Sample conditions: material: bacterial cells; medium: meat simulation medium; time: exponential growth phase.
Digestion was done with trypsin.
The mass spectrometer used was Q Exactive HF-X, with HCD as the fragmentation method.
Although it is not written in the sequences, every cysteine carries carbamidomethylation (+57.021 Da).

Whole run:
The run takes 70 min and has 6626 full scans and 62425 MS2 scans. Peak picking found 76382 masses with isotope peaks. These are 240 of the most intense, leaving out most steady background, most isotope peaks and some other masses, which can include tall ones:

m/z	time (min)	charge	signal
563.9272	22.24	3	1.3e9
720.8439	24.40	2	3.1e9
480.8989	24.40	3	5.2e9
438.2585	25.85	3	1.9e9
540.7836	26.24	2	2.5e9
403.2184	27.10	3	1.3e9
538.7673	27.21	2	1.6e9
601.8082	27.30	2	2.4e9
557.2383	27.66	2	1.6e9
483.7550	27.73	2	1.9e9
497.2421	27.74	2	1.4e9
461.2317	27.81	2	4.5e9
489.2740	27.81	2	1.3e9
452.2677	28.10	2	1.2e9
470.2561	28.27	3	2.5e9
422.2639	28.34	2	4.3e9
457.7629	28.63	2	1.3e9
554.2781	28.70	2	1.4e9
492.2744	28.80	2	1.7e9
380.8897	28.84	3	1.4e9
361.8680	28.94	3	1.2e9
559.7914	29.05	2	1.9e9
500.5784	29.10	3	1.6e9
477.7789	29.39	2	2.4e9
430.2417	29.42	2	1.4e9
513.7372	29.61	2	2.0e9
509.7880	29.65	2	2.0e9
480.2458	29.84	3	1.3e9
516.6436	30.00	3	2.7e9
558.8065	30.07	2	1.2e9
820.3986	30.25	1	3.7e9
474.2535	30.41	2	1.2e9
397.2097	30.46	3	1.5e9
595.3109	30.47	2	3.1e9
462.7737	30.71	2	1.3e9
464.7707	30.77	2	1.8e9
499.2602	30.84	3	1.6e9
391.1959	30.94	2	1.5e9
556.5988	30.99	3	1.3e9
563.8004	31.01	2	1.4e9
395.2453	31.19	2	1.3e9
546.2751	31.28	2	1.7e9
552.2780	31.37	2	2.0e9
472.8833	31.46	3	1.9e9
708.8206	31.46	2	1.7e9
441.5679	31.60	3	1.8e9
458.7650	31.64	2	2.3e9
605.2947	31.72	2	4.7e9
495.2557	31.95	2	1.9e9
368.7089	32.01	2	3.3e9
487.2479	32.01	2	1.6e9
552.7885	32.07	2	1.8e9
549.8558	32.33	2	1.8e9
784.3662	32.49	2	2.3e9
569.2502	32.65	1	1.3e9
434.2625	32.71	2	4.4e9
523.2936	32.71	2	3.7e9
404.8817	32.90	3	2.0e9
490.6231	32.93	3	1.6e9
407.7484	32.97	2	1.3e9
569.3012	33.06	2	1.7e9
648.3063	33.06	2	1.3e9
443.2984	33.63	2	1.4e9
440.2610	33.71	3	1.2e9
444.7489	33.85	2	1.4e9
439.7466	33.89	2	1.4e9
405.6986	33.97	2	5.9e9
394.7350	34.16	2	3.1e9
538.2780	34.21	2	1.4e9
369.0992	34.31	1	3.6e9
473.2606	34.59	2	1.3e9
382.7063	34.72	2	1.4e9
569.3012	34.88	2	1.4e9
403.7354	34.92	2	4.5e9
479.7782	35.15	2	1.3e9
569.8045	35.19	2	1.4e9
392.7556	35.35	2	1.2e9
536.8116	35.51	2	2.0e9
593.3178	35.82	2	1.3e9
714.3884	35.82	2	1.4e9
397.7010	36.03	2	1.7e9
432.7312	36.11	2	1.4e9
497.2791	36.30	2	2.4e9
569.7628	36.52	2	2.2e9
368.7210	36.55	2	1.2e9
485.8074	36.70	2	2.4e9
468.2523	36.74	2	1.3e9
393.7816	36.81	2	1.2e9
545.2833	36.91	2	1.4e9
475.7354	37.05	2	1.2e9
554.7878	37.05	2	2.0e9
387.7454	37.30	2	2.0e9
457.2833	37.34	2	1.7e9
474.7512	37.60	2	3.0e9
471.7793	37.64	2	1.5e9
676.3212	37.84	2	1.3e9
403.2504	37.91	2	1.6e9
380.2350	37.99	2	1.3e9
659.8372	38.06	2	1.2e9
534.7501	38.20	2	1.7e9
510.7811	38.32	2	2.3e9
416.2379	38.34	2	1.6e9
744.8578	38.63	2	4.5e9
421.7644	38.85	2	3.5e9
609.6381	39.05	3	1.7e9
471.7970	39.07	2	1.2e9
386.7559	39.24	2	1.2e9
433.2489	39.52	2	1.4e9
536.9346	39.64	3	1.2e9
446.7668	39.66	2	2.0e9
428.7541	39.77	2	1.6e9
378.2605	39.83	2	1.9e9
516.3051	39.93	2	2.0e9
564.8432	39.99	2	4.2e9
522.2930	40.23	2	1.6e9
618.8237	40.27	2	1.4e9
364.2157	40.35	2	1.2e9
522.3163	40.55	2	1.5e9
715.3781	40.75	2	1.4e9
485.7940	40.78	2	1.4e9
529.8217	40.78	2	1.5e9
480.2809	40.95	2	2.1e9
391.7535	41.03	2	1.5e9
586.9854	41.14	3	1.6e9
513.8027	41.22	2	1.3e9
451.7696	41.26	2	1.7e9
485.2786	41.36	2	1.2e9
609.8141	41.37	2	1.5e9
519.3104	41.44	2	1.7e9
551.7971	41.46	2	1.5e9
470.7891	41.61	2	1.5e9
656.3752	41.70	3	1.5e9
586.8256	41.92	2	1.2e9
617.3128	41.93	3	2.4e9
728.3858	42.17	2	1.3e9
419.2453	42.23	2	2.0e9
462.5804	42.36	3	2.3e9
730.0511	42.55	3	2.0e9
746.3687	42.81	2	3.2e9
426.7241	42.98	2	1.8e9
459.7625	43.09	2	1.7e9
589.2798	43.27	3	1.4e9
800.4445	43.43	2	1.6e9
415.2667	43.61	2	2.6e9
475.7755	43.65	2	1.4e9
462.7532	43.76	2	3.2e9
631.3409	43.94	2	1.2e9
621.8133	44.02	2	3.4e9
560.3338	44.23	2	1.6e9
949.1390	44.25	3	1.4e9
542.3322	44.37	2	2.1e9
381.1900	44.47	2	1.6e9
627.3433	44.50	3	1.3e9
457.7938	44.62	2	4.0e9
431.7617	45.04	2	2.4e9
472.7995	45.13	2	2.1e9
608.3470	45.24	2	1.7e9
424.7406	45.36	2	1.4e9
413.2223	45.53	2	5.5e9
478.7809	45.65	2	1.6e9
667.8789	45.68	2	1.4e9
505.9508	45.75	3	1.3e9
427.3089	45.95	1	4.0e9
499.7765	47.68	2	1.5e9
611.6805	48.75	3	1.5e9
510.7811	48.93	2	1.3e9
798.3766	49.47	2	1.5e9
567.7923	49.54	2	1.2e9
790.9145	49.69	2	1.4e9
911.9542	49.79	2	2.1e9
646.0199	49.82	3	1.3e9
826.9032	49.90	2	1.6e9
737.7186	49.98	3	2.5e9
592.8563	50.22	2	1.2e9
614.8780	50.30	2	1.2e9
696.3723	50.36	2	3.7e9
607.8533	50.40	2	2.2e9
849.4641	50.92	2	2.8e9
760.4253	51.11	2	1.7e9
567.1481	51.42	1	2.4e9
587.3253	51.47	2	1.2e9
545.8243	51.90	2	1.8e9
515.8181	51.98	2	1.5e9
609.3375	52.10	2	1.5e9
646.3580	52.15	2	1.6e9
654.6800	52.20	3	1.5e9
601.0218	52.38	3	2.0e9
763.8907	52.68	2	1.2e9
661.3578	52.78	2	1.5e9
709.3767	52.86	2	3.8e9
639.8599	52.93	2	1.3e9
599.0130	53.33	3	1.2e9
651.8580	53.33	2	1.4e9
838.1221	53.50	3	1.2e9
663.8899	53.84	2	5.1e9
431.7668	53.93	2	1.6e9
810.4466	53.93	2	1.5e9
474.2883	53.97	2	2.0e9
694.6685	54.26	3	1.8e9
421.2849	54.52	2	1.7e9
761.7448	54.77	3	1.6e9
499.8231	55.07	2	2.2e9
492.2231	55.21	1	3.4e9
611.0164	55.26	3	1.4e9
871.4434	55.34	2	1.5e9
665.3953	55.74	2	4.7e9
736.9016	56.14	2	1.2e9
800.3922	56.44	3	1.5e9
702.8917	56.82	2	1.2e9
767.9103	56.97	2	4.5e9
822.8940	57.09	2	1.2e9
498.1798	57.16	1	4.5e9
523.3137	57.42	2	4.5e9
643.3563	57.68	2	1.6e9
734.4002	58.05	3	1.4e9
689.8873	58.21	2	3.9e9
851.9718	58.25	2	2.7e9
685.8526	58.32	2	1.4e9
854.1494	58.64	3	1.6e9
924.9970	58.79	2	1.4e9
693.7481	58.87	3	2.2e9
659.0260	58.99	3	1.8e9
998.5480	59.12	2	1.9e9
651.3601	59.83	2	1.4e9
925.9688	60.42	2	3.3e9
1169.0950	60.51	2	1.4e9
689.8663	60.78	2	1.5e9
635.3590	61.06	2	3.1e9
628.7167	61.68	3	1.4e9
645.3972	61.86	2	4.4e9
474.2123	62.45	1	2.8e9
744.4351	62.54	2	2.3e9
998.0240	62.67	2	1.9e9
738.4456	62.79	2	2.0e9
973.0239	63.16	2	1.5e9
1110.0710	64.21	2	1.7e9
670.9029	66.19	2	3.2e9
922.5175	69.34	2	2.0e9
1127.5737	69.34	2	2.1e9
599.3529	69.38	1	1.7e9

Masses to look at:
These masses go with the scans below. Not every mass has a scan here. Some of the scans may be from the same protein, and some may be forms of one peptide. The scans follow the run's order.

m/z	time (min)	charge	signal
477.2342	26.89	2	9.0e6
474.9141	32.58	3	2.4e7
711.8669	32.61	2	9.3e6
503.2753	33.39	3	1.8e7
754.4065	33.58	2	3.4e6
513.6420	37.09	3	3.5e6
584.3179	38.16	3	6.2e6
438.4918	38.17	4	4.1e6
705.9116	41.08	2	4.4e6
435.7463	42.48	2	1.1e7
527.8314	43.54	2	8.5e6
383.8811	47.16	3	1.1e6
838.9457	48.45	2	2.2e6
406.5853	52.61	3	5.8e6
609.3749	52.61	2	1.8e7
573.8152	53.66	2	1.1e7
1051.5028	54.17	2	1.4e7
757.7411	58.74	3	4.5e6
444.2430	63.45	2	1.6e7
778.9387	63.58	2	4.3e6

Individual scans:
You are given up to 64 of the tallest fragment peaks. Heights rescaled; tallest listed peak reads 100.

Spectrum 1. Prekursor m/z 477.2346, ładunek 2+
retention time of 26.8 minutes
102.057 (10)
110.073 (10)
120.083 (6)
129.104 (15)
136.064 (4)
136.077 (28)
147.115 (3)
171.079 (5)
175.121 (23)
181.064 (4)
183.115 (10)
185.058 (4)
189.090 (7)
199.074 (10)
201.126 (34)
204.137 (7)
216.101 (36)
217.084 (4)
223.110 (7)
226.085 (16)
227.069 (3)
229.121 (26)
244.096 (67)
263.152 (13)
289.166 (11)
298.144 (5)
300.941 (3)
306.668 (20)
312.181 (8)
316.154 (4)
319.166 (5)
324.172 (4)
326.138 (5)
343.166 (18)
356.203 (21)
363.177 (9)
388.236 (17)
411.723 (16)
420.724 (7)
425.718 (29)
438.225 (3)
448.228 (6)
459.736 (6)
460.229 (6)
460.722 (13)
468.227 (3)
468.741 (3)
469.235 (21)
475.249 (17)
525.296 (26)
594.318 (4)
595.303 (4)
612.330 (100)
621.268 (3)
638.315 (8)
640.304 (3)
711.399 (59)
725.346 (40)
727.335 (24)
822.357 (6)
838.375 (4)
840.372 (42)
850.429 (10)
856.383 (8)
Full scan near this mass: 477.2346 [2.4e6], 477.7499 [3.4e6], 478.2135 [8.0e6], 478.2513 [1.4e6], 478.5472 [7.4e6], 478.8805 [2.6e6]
Best hit: IDSYYHR (prob. 99%)
Ions assigned: 175.121 is y1 | 312.181 is y2 | 475.249 is y3 | 638.315 is y4 | 725.346 is y5 | 363.177 is y5^2 | 840.372 is y6 | 229.121 is b2 | 316.154 is b3 | 822.357 is y6-H2O | 298.144 is b3-H2O | 201.126 is a2 | 468.227 is p-H2O^2 | 110.073 is imm(H) | 136.077 is imm(Y)

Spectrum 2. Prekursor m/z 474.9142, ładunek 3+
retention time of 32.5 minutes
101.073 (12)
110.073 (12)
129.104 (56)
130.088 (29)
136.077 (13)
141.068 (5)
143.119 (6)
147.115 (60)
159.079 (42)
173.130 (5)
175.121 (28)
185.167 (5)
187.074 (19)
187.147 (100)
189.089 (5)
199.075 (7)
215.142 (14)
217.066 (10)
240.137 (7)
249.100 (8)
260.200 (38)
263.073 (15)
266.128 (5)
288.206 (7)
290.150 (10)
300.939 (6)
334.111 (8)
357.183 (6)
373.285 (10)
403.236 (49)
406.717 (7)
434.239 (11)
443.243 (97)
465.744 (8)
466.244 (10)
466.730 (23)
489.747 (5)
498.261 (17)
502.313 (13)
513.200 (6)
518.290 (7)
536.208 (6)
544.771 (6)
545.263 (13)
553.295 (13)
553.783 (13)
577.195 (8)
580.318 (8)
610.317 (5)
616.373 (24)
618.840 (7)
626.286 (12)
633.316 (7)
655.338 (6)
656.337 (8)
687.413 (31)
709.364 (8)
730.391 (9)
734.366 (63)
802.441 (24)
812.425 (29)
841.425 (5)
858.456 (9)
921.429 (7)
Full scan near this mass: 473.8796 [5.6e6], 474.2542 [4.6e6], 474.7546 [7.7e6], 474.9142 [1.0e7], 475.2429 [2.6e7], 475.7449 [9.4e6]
Best hit: DALQHQNNVLDR (prob. 99%)
Ions assigned: 175.121 is y1 | 290.150 is y2 | 403.236 is y3 | 730.391 is y6 | 858.456 is y7 | 498.261 is y8^2 | 618.840 is y10^2 | 187.074 is b2 | 921.429 is b8 | 357.183 is y6-NH3^2 | 841.425 is y7-NH3 | 489.747 is y8-NH3^2 | 553.783 is y9-NH3^2 | 610.317 is y10-NH3^2 | 159.079 is a2 | 101.073 is imm(Q) | 110.073 is imm(H)
Another precursor seems to contribute: M[+15.9949]DANEIIK, charge 2, m/z 475.24; its peaks: 147.115 is y1 | 260.200 is y2 | 263.073 is b2 | 334.111 is b3 | 373.285 is y3 | 616.373 is y5 | 687.413 is y6 | 802.441 is y7

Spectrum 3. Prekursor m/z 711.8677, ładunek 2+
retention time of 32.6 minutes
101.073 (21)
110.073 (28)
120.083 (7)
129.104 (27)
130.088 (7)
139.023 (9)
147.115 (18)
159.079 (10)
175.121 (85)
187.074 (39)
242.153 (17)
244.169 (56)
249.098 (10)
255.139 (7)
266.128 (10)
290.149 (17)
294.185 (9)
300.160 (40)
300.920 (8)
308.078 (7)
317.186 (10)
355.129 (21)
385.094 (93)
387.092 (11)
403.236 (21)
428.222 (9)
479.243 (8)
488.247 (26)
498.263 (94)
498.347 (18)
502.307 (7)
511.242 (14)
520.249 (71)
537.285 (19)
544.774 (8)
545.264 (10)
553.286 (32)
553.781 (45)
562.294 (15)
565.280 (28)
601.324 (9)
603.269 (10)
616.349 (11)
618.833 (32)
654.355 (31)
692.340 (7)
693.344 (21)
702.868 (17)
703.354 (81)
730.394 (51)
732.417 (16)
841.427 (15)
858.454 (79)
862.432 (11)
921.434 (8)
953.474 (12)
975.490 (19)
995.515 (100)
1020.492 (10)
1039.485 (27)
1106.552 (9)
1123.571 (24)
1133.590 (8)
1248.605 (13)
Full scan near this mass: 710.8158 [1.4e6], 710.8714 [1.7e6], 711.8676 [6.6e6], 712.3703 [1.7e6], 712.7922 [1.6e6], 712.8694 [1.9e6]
The same neutral mass as scan 2, at another charge and at about the same time. Shared peaks include that scan's b8, y1, y2, y3, y6, y7, y8^2 and y10^2.
Best hit: DALQHQNNVLDR (prob. 99%)
Ions assigned: 175.121 is y1 | 290.149 is y2 | 403.236 is y3 | 502.307 is y4 | 616.349 is y5 | 730.394 is y6 | 858.454 is y7 | 995.515 is y8 | 498.263 is y8^2 | 1123.571 is y9 | 562.294 is y9^2 | 618.833 is y10^2 | 654.355 is y11^2 | 187.074 is b2 | 300.160 is b3 | 428.222 is b4 | 565.280 is b5 | 693.344 is b6 | 921.434 is b8 | 1020.492 is b9 | 1133.590 is b10 | 1248.605 is b11 | 841.427 is y7-NH3 | 1106.552 is y9-NH3 | 553.286 is y9-H2O^2 | 553.781 is y9-NH3^2 | 159.079 is a2 | 537.285 is a5 | 702.868 is p-H2O^2 | 703.354 is p-NH3^2 | 242.153 is LQ internal | 266.128 is QH internal | 101.073 is imm(Q) | 110.073 is imm(H)

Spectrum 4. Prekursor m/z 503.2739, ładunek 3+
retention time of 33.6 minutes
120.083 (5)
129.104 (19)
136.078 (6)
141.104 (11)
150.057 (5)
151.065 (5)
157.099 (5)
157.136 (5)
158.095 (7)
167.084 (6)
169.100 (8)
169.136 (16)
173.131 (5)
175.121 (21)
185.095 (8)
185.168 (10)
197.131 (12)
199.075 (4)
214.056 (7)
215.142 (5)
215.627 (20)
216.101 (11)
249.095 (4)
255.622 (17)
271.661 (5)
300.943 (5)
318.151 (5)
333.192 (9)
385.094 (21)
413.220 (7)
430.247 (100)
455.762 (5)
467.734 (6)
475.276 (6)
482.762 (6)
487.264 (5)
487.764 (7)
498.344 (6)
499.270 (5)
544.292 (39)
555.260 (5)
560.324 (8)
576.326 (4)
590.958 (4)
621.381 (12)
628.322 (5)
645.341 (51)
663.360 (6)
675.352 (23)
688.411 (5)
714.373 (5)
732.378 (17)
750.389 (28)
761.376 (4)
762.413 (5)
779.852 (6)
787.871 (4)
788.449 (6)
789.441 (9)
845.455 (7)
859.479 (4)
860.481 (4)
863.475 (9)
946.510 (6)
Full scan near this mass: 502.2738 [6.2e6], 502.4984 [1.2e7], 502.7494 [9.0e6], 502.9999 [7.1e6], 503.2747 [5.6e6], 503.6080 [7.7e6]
Best hit: KAQFTSSITNPSAR (prob. 99%)
Ions assigned: 175.121 is y1 | 333.192 is y3 | 430.247 is y4 | 215.627 is y4^2 | 544.292 is y5 | 645.341 is y6 | 845.455 is y8 | 475.276 is b4 | 576.326 is b5 | 663.360 is b6 | 750.389 is b7 | 863.475 is b8 | 482.762 is b9^2 | 158.095 is y1-NH3 | 413.220 is y4-NH3 | 732.378 is b7-H2O | 946.510 is b9-H2O | 157.099 is PS-CO internal | 167.084 is PS-H2O internal | 185.095 is PS internal | 197.131 is IT-H2O internal | 215.142 is IT internal | 216.101 is TN internal | 120.083 is imm(F)

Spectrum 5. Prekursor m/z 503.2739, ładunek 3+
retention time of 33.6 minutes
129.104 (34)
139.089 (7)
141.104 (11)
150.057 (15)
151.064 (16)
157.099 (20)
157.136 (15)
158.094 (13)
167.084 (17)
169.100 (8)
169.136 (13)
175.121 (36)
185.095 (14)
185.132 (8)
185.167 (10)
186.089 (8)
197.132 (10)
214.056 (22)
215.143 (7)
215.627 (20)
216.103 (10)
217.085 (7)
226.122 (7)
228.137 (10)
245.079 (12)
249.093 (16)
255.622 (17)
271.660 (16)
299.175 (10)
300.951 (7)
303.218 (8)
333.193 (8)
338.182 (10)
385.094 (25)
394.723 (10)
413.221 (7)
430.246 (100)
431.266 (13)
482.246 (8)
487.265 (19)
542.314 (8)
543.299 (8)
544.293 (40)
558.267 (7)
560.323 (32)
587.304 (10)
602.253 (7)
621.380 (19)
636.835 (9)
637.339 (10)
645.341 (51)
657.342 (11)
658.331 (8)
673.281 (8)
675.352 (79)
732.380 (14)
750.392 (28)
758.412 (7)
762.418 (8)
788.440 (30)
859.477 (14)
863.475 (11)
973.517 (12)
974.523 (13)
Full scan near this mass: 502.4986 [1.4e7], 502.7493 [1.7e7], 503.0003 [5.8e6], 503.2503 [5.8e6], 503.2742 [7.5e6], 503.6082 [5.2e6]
The same precursor as scan 4 and at about the same time. The peaks in common include scan 4's b7, b8, y1, y3, y4, y4^2, y5 and y6.
Best hit: KAQFTSSITNPSAR (prob. 90%)
Ions assigned: 175.121 is y1 | 333.193 is y3 | 430.246 is y4 | 215.627 is y4^2 | 544.293 is y5 | 645.341 is y6 | 750.392 is b7 | 863.475 is b8 | 158.094 is y1-NH3 | 413.221 is y4-NH3 | 732.380 is b7-H2O
Another precursor seems to contribute: TM[+15.9949]DENKDALNALDEQKR, charge 4, m/z 502.50; its peaks: 249.093 is b2 | 303.218 is y2 | 560.323 is y4 | 675.352 is y5 | 788.440 is y6 | 859.477 is y7 | 973.517 is y8

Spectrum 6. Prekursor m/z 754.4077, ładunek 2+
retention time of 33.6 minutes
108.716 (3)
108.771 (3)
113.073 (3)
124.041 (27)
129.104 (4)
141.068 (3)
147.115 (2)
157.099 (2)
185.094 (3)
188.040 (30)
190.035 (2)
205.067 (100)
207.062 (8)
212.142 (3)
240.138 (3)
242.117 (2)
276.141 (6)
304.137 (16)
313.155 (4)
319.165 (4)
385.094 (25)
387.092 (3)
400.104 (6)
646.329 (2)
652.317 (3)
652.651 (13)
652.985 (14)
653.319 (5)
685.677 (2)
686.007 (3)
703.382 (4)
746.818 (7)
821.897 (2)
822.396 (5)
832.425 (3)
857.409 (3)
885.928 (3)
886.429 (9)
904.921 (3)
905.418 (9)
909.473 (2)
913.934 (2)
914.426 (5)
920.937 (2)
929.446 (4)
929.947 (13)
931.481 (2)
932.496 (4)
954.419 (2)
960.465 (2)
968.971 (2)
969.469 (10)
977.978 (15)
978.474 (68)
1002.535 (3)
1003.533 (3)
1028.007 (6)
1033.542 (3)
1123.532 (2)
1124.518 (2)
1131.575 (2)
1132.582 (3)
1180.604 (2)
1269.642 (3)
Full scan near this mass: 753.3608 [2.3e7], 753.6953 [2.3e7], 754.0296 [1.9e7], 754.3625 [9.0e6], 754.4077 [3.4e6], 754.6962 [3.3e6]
Best hit: KAQFTSSITNPSAR (prob. 60%)
Ions assigned: 932.496 is y9 | 1033.542 is y10 | 1180.604 is y11 | 646.329 is b6-NH3

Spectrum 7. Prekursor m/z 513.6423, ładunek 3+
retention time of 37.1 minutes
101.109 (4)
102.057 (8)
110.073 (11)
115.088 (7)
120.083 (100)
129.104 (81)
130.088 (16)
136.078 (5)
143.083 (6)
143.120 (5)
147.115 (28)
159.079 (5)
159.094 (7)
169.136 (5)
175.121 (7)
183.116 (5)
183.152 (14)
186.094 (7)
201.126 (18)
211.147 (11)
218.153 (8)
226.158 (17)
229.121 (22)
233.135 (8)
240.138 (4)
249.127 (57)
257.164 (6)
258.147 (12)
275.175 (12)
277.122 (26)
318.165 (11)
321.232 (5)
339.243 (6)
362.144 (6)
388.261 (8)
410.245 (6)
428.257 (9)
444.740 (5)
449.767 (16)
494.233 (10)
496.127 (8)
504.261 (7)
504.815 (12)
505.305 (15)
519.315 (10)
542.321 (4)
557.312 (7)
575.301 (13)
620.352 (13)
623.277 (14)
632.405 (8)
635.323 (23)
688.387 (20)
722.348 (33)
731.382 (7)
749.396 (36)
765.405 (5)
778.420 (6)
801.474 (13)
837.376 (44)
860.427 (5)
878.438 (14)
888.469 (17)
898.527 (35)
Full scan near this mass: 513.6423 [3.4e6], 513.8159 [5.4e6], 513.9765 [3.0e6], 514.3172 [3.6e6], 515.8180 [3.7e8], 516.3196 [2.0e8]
Best hit: KVVEHNSLITSIAK (prob. 90%)
Ions assigned: 147.115 is y1 | 218.153 is y2 | 519.315 is y5 | 632.405 is y6 | 542.321 is y10^2 | 129.104 is y1-H2O | 130.088 is y1-NH3 | 201.126 is y2-NH3 | 211.147 is b2-NH3 | 688.387 is b13-NH3^2 | 101.109 is a1 | 102.057 is imm(E) | 110.073 is imm(H)
Another precursor seems to contribute: FEETMIQK, charge 2, m/z 513.26; its peaks: 275.175 is y2 | 277.122 is b2 | 388.261 is y3 | 620.352 is y5 | 749.396 is y6 | 878.438 is y7

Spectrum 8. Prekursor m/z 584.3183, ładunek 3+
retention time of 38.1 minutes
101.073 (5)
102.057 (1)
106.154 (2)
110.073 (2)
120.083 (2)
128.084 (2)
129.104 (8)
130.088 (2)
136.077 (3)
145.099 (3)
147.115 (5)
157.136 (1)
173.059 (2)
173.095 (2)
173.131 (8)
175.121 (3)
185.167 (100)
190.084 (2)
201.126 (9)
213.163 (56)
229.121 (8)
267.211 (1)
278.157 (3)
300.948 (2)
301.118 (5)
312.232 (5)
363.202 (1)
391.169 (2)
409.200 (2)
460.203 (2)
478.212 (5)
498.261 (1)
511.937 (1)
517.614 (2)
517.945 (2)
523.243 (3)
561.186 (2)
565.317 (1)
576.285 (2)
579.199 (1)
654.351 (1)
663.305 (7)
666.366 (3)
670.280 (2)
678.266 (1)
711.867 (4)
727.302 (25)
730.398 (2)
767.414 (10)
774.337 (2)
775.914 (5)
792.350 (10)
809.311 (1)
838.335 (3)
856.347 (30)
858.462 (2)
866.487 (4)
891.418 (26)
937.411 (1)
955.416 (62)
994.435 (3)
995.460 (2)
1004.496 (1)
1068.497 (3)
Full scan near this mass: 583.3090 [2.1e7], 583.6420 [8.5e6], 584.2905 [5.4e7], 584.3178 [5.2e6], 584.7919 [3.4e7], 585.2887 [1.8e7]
Relative to scan 3, the neutral mass is about 328.21 Da heavier. Shared peaks include scan 3's y1, y6, y8^2 and y11^2.
Best hit: SIKDALQHQNNVLDR (prob. 90%)
Ions assigned: 175.121 is y1 | 730.398 is y6 | 498.261 is y8^2 | 654.351 is y11^2 | 711.867 is y12^2 | 775.914 is y13^2 | 517.614 is y13^3 | 201.126 is b2 | 173.131 is a2 | 101.073 is imm(Q) | 110.073 is imm(H) | 517.945 is y13^3 isotope
Another precursor seems to contribute: VIVEGM[+15.9949]NMMK, charge 2, m/z 584.29; its peaks: 147.115 is y1 | 213.163 is b2 | 278.157 is y2 | 312.232 is b3 | 409.200 is y3 | 523.243 is y4 | 670.280 is y5 | 727.302 is y6 | 856.347 is y7 | 955.416 is y8 | 1068.497 is y9

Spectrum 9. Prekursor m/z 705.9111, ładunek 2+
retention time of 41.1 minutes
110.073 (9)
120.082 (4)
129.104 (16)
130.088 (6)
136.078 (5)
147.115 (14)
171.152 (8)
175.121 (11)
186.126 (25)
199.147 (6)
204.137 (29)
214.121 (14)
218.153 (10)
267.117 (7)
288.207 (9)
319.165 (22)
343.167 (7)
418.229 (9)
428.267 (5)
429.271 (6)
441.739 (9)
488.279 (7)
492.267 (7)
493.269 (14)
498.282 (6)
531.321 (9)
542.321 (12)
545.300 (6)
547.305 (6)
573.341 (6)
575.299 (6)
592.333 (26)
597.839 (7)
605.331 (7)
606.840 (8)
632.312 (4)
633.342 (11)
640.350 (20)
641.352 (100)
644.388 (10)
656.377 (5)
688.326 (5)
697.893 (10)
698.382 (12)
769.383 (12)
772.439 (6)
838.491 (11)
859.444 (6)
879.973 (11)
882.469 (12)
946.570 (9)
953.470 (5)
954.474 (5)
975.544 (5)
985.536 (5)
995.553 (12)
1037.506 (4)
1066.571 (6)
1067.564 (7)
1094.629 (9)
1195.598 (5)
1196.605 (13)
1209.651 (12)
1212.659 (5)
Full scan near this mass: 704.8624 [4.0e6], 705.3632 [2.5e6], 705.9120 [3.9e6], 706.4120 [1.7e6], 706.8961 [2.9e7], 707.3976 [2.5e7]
Against scan 7, this peptide measures about 128.10 Da lighter. Recurring here: that scan's y1, y2 and y10^2.
Best hit: VVEHNSLITSIAK (prob. 99%)
Ions assigned: 147.115 is y1 | 218.153 is y2 | 946.570 is y9 | 542.321 is y10^2 | 606.840 is y11^2 | 656.377 is y12^2 | 199.147 is b2 | 129.104 is y1-H2O | 130.088 is y1-NH3 | 597.839 is y11-H2O^2 | 975.544 is b9-H2O | 488.279 is b9-H2O^2 | 171.152 is a2 | 110.073 is imm(H)

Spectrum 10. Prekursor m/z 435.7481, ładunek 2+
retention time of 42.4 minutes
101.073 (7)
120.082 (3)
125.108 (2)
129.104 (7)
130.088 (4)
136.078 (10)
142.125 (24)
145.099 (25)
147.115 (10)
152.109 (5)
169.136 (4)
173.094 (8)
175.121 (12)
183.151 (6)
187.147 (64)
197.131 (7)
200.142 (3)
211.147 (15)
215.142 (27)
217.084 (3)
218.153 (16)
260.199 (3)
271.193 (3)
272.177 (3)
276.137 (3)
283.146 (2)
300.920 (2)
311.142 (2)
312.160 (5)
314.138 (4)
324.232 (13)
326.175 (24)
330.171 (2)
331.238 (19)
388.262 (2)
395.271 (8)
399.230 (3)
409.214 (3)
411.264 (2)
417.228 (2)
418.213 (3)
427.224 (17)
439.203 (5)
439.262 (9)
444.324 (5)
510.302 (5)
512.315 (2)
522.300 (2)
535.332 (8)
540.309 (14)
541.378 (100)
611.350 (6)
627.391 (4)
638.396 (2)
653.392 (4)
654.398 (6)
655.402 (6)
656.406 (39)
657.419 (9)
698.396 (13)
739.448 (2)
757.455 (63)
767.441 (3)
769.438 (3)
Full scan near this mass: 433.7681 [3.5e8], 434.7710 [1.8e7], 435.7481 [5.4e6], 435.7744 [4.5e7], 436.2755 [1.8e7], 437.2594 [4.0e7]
Best hit: TAYFQIK (prob. 90%)
Ions assigned: 147.115 is y1 | 260.199 is y2 | 388.262 is y3 | 535.332 is y4 | 698.396 is y5 | 769.438 is y6 | 173.094 is b2 | 129.104 is y1-H2O | 130.088 is y1-NH3 | 145.099 is a2 | 101.073 is imm(Q) | 120.082 is imm(F) | 136.078 is imm(Y)
Another precursor seems to contribute: ITDPLIAK, charge 2, m/z 435.77; its peaks: 215.142 is b2 | 218.153 is y2 | 330.171 is b3 | 331.238 is y3 | 427.224 is b4 | 444.324 is y4 | 540.309 is b5 | 541.378 is y5 | 653.392 is b6 | 656.406 is y6 | 757.455 is y7

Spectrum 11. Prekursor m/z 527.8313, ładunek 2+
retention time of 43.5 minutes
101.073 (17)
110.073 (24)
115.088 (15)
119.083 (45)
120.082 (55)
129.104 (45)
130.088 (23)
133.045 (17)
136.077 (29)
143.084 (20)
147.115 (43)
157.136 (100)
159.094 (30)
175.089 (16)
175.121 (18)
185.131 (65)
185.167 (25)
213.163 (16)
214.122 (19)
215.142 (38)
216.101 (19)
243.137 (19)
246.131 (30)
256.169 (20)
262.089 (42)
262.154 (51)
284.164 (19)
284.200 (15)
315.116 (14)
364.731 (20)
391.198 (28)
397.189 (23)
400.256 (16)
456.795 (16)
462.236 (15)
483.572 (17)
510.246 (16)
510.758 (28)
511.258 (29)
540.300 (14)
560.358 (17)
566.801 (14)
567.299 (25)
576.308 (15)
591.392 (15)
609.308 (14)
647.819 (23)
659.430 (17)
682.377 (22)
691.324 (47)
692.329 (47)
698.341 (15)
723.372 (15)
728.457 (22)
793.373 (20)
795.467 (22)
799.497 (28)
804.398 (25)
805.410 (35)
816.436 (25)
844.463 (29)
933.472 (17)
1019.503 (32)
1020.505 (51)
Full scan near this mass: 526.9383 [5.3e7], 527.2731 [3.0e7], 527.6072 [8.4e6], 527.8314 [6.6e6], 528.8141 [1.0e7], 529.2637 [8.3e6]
Best hit: AALAHAFIIK (prob. 99%)
Ions assigned: 147.115 is y1 | 591.392 is y5 | 728.457 is y6 | 364.731 is y6^2 | 799.497 is y7 | 456.795 is y8^2 | 143.084 is b2 | 256.169 is b3 | 682.377 is b7 | 795.467 is b8 | 129.104 is y1-H2O | 130.088 is y1-NH3 | 115.088 is a2 | 110.073 is imm(H) | 120.082 is imm(F)

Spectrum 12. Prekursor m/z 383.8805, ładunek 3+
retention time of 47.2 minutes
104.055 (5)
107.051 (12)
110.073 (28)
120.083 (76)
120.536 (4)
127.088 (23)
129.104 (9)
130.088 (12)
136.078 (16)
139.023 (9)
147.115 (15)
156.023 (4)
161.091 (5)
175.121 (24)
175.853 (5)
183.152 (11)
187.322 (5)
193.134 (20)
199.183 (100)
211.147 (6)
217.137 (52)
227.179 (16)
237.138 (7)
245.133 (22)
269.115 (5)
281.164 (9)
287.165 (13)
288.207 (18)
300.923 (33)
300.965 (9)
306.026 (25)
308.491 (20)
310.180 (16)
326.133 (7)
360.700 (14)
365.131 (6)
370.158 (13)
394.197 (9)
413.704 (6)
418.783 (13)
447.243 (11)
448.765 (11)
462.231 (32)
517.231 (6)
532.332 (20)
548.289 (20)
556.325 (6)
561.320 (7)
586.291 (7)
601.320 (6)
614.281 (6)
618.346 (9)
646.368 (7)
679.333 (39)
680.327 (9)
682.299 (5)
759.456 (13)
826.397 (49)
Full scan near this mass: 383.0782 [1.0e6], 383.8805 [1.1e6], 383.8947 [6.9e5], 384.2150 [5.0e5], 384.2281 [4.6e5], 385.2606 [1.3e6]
Best hit: LLPFMTHYK (prob. 99%)
Ions assigned: 147.115 is y1 | 310.180 is y2 | 447.243 is y3 | 548.289 is y4 | 679.333 is y5 | 826.397 is y6 | 413.704 is y6^2 | 462.231 is y7^2 | 308.491 is y7^3 | 227.179 is b2 | 129.104 is y1-H2O | 130.088 is y1-NH3 | 199.183 is a2 | 183.152 is LP-CO internal | 211.147 is LP internal | 217.137 is PF-CO internal | 245.133 is PF internal | 370.158 is MTH internal | 517.231 is FMTH internal | 614.281 is PFMTH internal | 104.055 is imm(M) | 110.073 is imm(H) | 120.083 is imm(F) | 136.078 is imm(Y)

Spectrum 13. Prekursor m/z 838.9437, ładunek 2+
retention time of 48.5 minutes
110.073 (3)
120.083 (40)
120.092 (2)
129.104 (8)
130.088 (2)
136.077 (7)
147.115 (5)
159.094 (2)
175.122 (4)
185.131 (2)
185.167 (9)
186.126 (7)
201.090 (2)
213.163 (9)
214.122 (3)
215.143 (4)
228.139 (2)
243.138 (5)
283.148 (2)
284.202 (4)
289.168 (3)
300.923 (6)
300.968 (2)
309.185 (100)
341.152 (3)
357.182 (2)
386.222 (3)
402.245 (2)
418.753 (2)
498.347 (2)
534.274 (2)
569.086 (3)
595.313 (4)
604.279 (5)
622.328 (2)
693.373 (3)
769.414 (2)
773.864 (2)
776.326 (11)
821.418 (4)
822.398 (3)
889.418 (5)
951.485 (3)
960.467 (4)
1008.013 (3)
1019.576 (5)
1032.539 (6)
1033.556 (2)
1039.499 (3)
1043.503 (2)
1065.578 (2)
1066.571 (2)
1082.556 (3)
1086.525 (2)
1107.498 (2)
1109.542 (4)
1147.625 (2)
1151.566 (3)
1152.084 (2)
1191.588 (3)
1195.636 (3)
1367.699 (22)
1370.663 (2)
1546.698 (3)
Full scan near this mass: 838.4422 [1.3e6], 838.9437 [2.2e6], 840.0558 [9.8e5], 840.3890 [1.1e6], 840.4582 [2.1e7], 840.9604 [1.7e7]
Best hit: none found

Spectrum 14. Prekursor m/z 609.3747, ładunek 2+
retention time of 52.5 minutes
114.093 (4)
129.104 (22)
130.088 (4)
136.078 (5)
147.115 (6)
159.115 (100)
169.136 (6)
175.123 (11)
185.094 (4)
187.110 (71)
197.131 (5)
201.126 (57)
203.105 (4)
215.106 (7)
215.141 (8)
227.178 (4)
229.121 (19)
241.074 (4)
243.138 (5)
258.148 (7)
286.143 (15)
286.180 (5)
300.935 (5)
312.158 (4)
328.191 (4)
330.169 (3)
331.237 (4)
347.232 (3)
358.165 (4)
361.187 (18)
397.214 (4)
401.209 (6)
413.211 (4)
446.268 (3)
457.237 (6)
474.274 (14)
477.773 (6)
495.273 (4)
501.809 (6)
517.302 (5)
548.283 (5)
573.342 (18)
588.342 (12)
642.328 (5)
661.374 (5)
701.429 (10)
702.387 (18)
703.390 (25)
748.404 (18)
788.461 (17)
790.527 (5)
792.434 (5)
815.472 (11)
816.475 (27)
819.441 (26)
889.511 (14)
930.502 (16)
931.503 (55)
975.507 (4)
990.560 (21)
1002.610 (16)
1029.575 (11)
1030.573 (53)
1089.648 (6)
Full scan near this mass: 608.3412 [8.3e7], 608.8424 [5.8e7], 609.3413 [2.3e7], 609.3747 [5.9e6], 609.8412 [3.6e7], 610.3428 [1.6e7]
Best hit: KSPDLLIYLR (prob. 90%)
Ions assigned: 790.527 is y6 | 1002.610 is y8 | 501.809 is y8^2 | 1089.648 is y9 | 136.078 is imm(Y)

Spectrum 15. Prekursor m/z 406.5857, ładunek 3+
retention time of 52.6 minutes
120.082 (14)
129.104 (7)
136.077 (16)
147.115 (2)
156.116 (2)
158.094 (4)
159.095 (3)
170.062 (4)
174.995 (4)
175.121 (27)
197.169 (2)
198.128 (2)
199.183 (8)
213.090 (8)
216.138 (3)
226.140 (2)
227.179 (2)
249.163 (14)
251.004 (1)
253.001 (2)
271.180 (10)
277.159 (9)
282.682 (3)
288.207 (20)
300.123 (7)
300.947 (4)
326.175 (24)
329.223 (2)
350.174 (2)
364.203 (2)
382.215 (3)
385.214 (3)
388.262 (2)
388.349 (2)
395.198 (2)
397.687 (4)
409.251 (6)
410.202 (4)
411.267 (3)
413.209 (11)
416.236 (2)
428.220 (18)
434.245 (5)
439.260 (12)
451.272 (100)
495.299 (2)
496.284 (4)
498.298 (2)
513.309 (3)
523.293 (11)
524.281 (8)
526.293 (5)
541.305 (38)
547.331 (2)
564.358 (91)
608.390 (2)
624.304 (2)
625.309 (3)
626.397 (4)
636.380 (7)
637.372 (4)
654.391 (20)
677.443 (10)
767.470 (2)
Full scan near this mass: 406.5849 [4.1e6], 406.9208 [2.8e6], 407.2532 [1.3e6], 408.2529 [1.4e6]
Best hit: KSPDLLIYLR (prob. 99%)
Ions assigned: 175.121 is y1 | 288.207 is y2 | 451.272 is y3 | 226.140 is y3^2 | 564.358 is y4 | 282.682 is y4^2 | 677.443 is y5 | 216.138 is b2 | 428.220 is b4 | 541.305 is b5 | 654.391 is b6 | 767.470 is b7 | 158.094 is y1-NH3 | 271.180 is y2-NH3 | 434.245 is y3-NH3 | 547.331 is y4-NH3 | 198.128 is b2-H2O | 523.293 is b5-H2O | 524.281 is b5-NH3 | 636.380 is b6-H2O | 513.309 is b9-H2O^2 | 626.397 is a6 | 199.183 is LL-CO internal | 213.090 is PD internal | 227.179 is LL internal | 249.163 is IY-CO internal | 277.159 is IY internal | 300.123 is SPD internal | 326.175 is PDL internal | 413.209 is SPDL internal | 439.260 is PDLL internal | 136.077 is imm(Y)

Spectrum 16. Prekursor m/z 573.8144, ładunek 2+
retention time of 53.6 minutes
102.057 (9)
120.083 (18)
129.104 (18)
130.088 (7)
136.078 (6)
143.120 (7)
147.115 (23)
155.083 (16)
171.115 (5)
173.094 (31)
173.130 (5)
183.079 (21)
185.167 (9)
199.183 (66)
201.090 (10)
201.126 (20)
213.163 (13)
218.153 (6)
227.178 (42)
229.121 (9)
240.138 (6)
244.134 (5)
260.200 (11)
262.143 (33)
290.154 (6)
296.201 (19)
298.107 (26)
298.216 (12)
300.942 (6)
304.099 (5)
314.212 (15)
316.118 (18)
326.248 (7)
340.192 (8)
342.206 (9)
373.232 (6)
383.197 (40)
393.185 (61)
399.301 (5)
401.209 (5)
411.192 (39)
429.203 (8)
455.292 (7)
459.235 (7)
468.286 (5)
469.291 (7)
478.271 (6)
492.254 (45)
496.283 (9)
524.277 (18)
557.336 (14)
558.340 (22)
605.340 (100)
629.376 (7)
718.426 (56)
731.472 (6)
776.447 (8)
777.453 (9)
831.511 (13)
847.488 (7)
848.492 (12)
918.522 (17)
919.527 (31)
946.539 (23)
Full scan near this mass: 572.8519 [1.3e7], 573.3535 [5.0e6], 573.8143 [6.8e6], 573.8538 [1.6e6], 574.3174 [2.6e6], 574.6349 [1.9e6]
Best hit: EADLILVMDK (prob. 99%)
Ions assigned: 147.115 is y1 | 262.143 is y2 | 393.185 is y3 | 492.254 is y4 | 605.340 is y5 | 718.426 is y6 | 831.511 is y7 | 946.539 is y8 | 201.090 is b2 | 316.118 is b3 | 429.203 is b4 | 129.104 is y1-H2O | 130.088 is y1-NH3 | 244.134 is y2-H2O | 183.079 is b2-H2O | 298.107 is b3-H2O | 411.192 is b4-H2O | 524.277 is b5-H2O | 102.057 is a1 | 173.094 is a2 | 401.209 is a4 | 185.167 is LV-CO internal | 199.183 is LI-CO internal | 201.126 is DL-CO internal | 213.163 is LV internal | 227.178 is LI internal | 229.121 is DL internal | 326.248 is ILV internal | 342.206 is DLI internal | 455.292 is DLIL internal | 459.235 is LVMD internal

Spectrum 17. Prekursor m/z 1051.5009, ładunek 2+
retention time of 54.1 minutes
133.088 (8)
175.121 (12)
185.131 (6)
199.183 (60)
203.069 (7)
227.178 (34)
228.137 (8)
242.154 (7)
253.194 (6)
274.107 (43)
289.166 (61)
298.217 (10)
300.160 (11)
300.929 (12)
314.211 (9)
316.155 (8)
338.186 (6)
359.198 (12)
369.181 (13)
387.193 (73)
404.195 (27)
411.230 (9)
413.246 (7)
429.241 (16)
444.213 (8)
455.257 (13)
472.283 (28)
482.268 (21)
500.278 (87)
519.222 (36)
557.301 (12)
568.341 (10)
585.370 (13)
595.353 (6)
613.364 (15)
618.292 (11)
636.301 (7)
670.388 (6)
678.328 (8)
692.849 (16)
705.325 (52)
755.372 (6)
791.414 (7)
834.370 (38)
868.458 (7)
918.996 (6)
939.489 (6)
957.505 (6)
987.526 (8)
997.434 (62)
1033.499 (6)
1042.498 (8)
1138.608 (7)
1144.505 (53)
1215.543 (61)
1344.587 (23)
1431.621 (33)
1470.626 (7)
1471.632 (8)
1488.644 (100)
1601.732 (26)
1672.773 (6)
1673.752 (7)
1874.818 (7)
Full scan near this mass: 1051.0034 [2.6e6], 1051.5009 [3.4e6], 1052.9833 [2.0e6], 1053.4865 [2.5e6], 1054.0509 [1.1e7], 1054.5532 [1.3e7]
Best hit: LISDALGSEAFYESVDDNR at M+1 (prob. 99%)
Ions assigned: 175.121 is y1 | 289.166 is y2 | 404.195 is y3 | 519.222 is y4 | 618.292 is y5 | 705.325 is y6 | 834.370 is y7 | 997.434 is y8 | 1144.505 is y9 | 1215.543 is y10 | 1344.587 is y11 | 1431.621 is y12 | 1488.644 is y13 | 1601.732 is y14 | 1672.773 is y15 | 1874.818 is y17 | 227.178 is b2 | 314.211 is b3 | 429.241 is b4 | 500.278 is b5 | 613.364 is b6 | 670.388 is b7 | 957.505 is b10 | 1470.626 is y13-H2O | 411.230 is b4-H2O | 482.268 is b5-H2O | 595.353 is b6-H2O | 868.458 is b9-H2O | 939.489 is b10-H2O | 199.183 is a2 | 472.283 is a5 | 585.370 is a6 | 1042.498 is p-NH3^2 | 185.131 is AL internal | 203.069 is SD internal | 242.154 is ALG internal | 274.107 is SDA internal | 300.160 is DAL internal | 316.155 is ISD internal | 387.193 is ISDA internal | 1471.632 is y13-H2O isotope

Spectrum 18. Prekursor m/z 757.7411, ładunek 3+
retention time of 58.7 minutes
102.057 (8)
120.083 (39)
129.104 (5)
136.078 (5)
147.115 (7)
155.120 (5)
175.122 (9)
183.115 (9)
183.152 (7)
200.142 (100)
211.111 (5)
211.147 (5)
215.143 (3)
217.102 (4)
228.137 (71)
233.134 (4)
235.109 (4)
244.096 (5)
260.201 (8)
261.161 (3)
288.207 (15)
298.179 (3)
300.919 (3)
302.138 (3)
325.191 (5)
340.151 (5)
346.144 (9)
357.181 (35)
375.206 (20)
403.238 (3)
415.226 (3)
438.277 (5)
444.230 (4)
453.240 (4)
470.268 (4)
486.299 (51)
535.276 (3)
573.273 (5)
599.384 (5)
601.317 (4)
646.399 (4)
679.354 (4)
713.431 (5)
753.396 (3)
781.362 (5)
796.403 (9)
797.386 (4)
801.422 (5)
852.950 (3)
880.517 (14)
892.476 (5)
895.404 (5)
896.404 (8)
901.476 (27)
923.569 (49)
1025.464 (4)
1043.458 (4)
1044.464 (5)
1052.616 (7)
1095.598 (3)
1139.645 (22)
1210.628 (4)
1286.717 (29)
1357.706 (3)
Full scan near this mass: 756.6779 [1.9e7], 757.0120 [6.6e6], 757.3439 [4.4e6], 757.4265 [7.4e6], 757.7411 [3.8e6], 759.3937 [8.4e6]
Best hit: LNELPLSFFDNTPHGTIISR (prob. 98%)
Ions assigned: 175.122 is y1 | 646.399 is y6 | 880.517 is y8 | 1095.598 is y10 | 1210.628 is y11 | 1357.706 is y12 | 679.354 is y12^2 | 796.403 is y14^2 | 852.950 is y15^2 | 901.476 is y16^2 | 228.137 is b2 | 357.181 is b3 | 470.268 is b4 | 892.476 is y16-H2O^2 | 211.111 is b2-NH3 | 340.151 is b3-NH3 | 453.240 is b4-NH3 | 200.142 is a2 | 183.152 is LP-CO internal | 211.147 is LP internal | 215.143 is TI internal | 217.102 is SF-H2O internal | 235.109 is SF internal | 244.096 is NE internal | 298.179 is PLS internal | 102.057 is imm(E) | 120.083 is imm(F)
Another precursor seems to contribute: NIFSEPLNIPEIK, charge 2, m/z 757.43; its peaks: 147.115 is y1 | 260.201 is y2 | 375.206 is b3 | 486.299 is y4 | 599.384 is y5 | 713.431 is y6 | 801.422 is b7 | 923.569 is y8 | 1052.616 is y9 | 1139.645 is y10 | 1286.717 is y11

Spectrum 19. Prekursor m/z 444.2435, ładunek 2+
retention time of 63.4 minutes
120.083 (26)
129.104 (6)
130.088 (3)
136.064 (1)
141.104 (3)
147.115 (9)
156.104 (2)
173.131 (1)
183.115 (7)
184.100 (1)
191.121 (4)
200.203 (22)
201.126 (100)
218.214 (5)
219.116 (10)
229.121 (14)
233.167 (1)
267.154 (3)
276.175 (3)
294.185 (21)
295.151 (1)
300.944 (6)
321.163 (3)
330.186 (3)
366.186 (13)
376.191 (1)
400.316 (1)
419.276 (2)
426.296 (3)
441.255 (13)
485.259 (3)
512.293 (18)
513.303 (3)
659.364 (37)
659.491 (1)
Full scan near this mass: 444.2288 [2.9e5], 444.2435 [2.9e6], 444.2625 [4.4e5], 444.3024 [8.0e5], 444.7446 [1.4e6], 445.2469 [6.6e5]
Best hit: DLFAFFK (prob. 99%)
Ions assigned: 147.115 is y1 | 294.185 is y2 | 441.255 is y3 | 512.293 is y4 | 659.364 is y5 | 330.186 is y5^2 | 229.121 is b2 | 376.191 is b3 | 129.104 is y1-H2O | 130.088 is y1-NH3 | 276.175 is y2-H2O | 201.126 is a2 | 191.121 is FA-CO internal | 219.116 is FA internal | 366.186 is FAF internal | 120.083 is imm(F)

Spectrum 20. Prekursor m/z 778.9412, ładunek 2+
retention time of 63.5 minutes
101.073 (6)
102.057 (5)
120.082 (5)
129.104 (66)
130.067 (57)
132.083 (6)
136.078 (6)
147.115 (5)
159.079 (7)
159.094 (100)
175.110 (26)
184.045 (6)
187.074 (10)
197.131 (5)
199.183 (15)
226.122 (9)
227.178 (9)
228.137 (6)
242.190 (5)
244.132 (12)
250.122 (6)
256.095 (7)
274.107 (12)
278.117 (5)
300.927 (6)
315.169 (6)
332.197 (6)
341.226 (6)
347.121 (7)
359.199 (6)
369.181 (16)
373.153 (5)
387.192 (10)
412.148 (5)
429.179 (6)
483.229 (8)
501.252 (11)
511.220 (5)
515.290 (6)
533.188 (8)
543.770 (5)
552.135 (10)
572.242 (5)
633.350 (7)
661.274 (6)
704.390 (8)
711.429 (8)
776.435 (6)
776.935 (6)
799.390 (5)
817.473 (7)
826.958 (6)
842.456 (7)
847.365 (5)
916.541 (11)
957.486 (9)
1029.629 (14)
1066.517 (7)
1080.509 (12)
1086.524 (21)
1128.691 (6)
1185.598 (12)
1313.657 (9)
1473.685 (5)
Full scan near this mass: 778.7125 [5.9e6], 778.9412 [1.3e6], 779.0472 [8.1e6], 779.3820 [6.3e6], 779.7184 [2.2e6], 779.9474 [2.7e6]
Best hit: GADNAVIVLAGMIGAGK (prob. 90%)
Ions assigned: 147.115 is y1 | 332.197 is y4 | 633.350 is y7 | 704.390 is y8 | 817.473 is y9 | 916.541 is y10 | 1029.629 is y11 | 1128.691 is y12 | 429.179 is b5 | 129.104 is y1-H2O | 315.169 is y4-NH3 | 412.148 is b5-NH3 | 511.220 is b6-NH3 | 101.073 is a2

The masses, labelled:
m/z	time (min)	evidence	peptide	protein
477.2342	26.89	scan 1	IDSYYHR	ABC transporter ATP-binding protein (A0AAW9JVR1)
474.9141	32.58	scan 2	DALQHQNNVLDR	Deoxynucleoside kinase (A0AAW9JTM2)
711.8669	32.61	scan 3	DALQHQNNVLDR	Deoxynucleoside kinase (A0AAW9JTM2)
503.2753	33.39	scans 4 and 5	KAQFTSSITNPSAR	ABC transporter ATP-binding protein (A0AAW9JVR1)
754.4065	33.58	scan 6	KAQFTSSITNPSAR (uncertain)	ABC transporter ATP-binding protein (A0AAW9JVR1), if the peptide is right
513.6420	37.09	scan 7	KVVEHNSLITSIAK	Replication protein RepB (A0A1Z5AXF0)
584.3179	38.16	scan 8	SIKDALQHQNNVLDR	Deoxynucleoside kinase (A0AAW9JTM2)
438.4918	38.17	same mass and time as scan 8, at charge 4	SIKDALQHQNNVLDR	Deoxynucleoside kinase (A0AAW9JTM2)
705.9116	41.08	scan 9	VVEHNSLITSIAK	Replication protein RepB (A0A1Z5AXF0)
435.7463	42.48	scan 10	TAYFQIK	Replication protein RepB (A0A1Z5AXF0)
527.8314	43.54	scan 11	AALAHAFIIK	ABC transporter ATP-binding protein (A0AAW9JVR1)
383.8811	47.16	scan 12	LLPFMTHYK	ABC transporter ATP-binding protein (A0AAW9JVR1)
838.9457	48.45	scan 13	unknown	-
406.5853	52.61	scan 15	KSPDLLIYLR	Deoxynucleoside kinase (A0AAW9JTM2)
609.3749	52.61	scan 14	KSPDLLIYLR	Deoxynucleoside kinase (A0AAW9JTM2)
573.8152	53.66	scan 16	EADLILVMDK	ABC transporter ATP-binding protein (A0AAW9JVR1)
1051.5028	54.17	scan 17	LISDALGSEAFYESVDDNR at M+1	Deoxynucleoside kinase (A0AAW9JTM2)
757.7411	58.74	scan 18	LNELPLSFFDNTPHGTIISR	ABC transporter ATP-binding protein (A0AAW9JVR1)
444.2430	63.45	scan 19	DLFAFFK	Replication protein RepB (A0A1Z5AXF0)
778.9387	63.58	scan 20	GADNAVIVLAGMIGAGK	Deoxynucleoside kinase (A0AAW9JTM2)

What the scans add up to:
- Scans 1, 4, 5, 11, 12, 16 and 18: 6 peptides of ABC transporter ATP-binding protein (RAK27_02760, A0AAW9JVR1). These scans cover residues 14-22, 108-127, 243-256, 458-467, 546-555 and 570-576 of its 583 residues. Scan 6 may belong here too.
- Scans 2, 3, 8, 14, 15, 17 and 20: 5 peptides of Deoxynucleoside kinase (RAK27_08135, A0AAW9JTM2). These scans cover residues 3-19, 25-43, 70-84 and 127-136 of its 216 residues.
- Scans 7, 9, 10 and 19: 4 peptides of Replication protein RepB (BN424_pb0002, A0A1Z5AXF0). These scans cover residues 24-37, 70-76 and 96-102 of its 133 residues.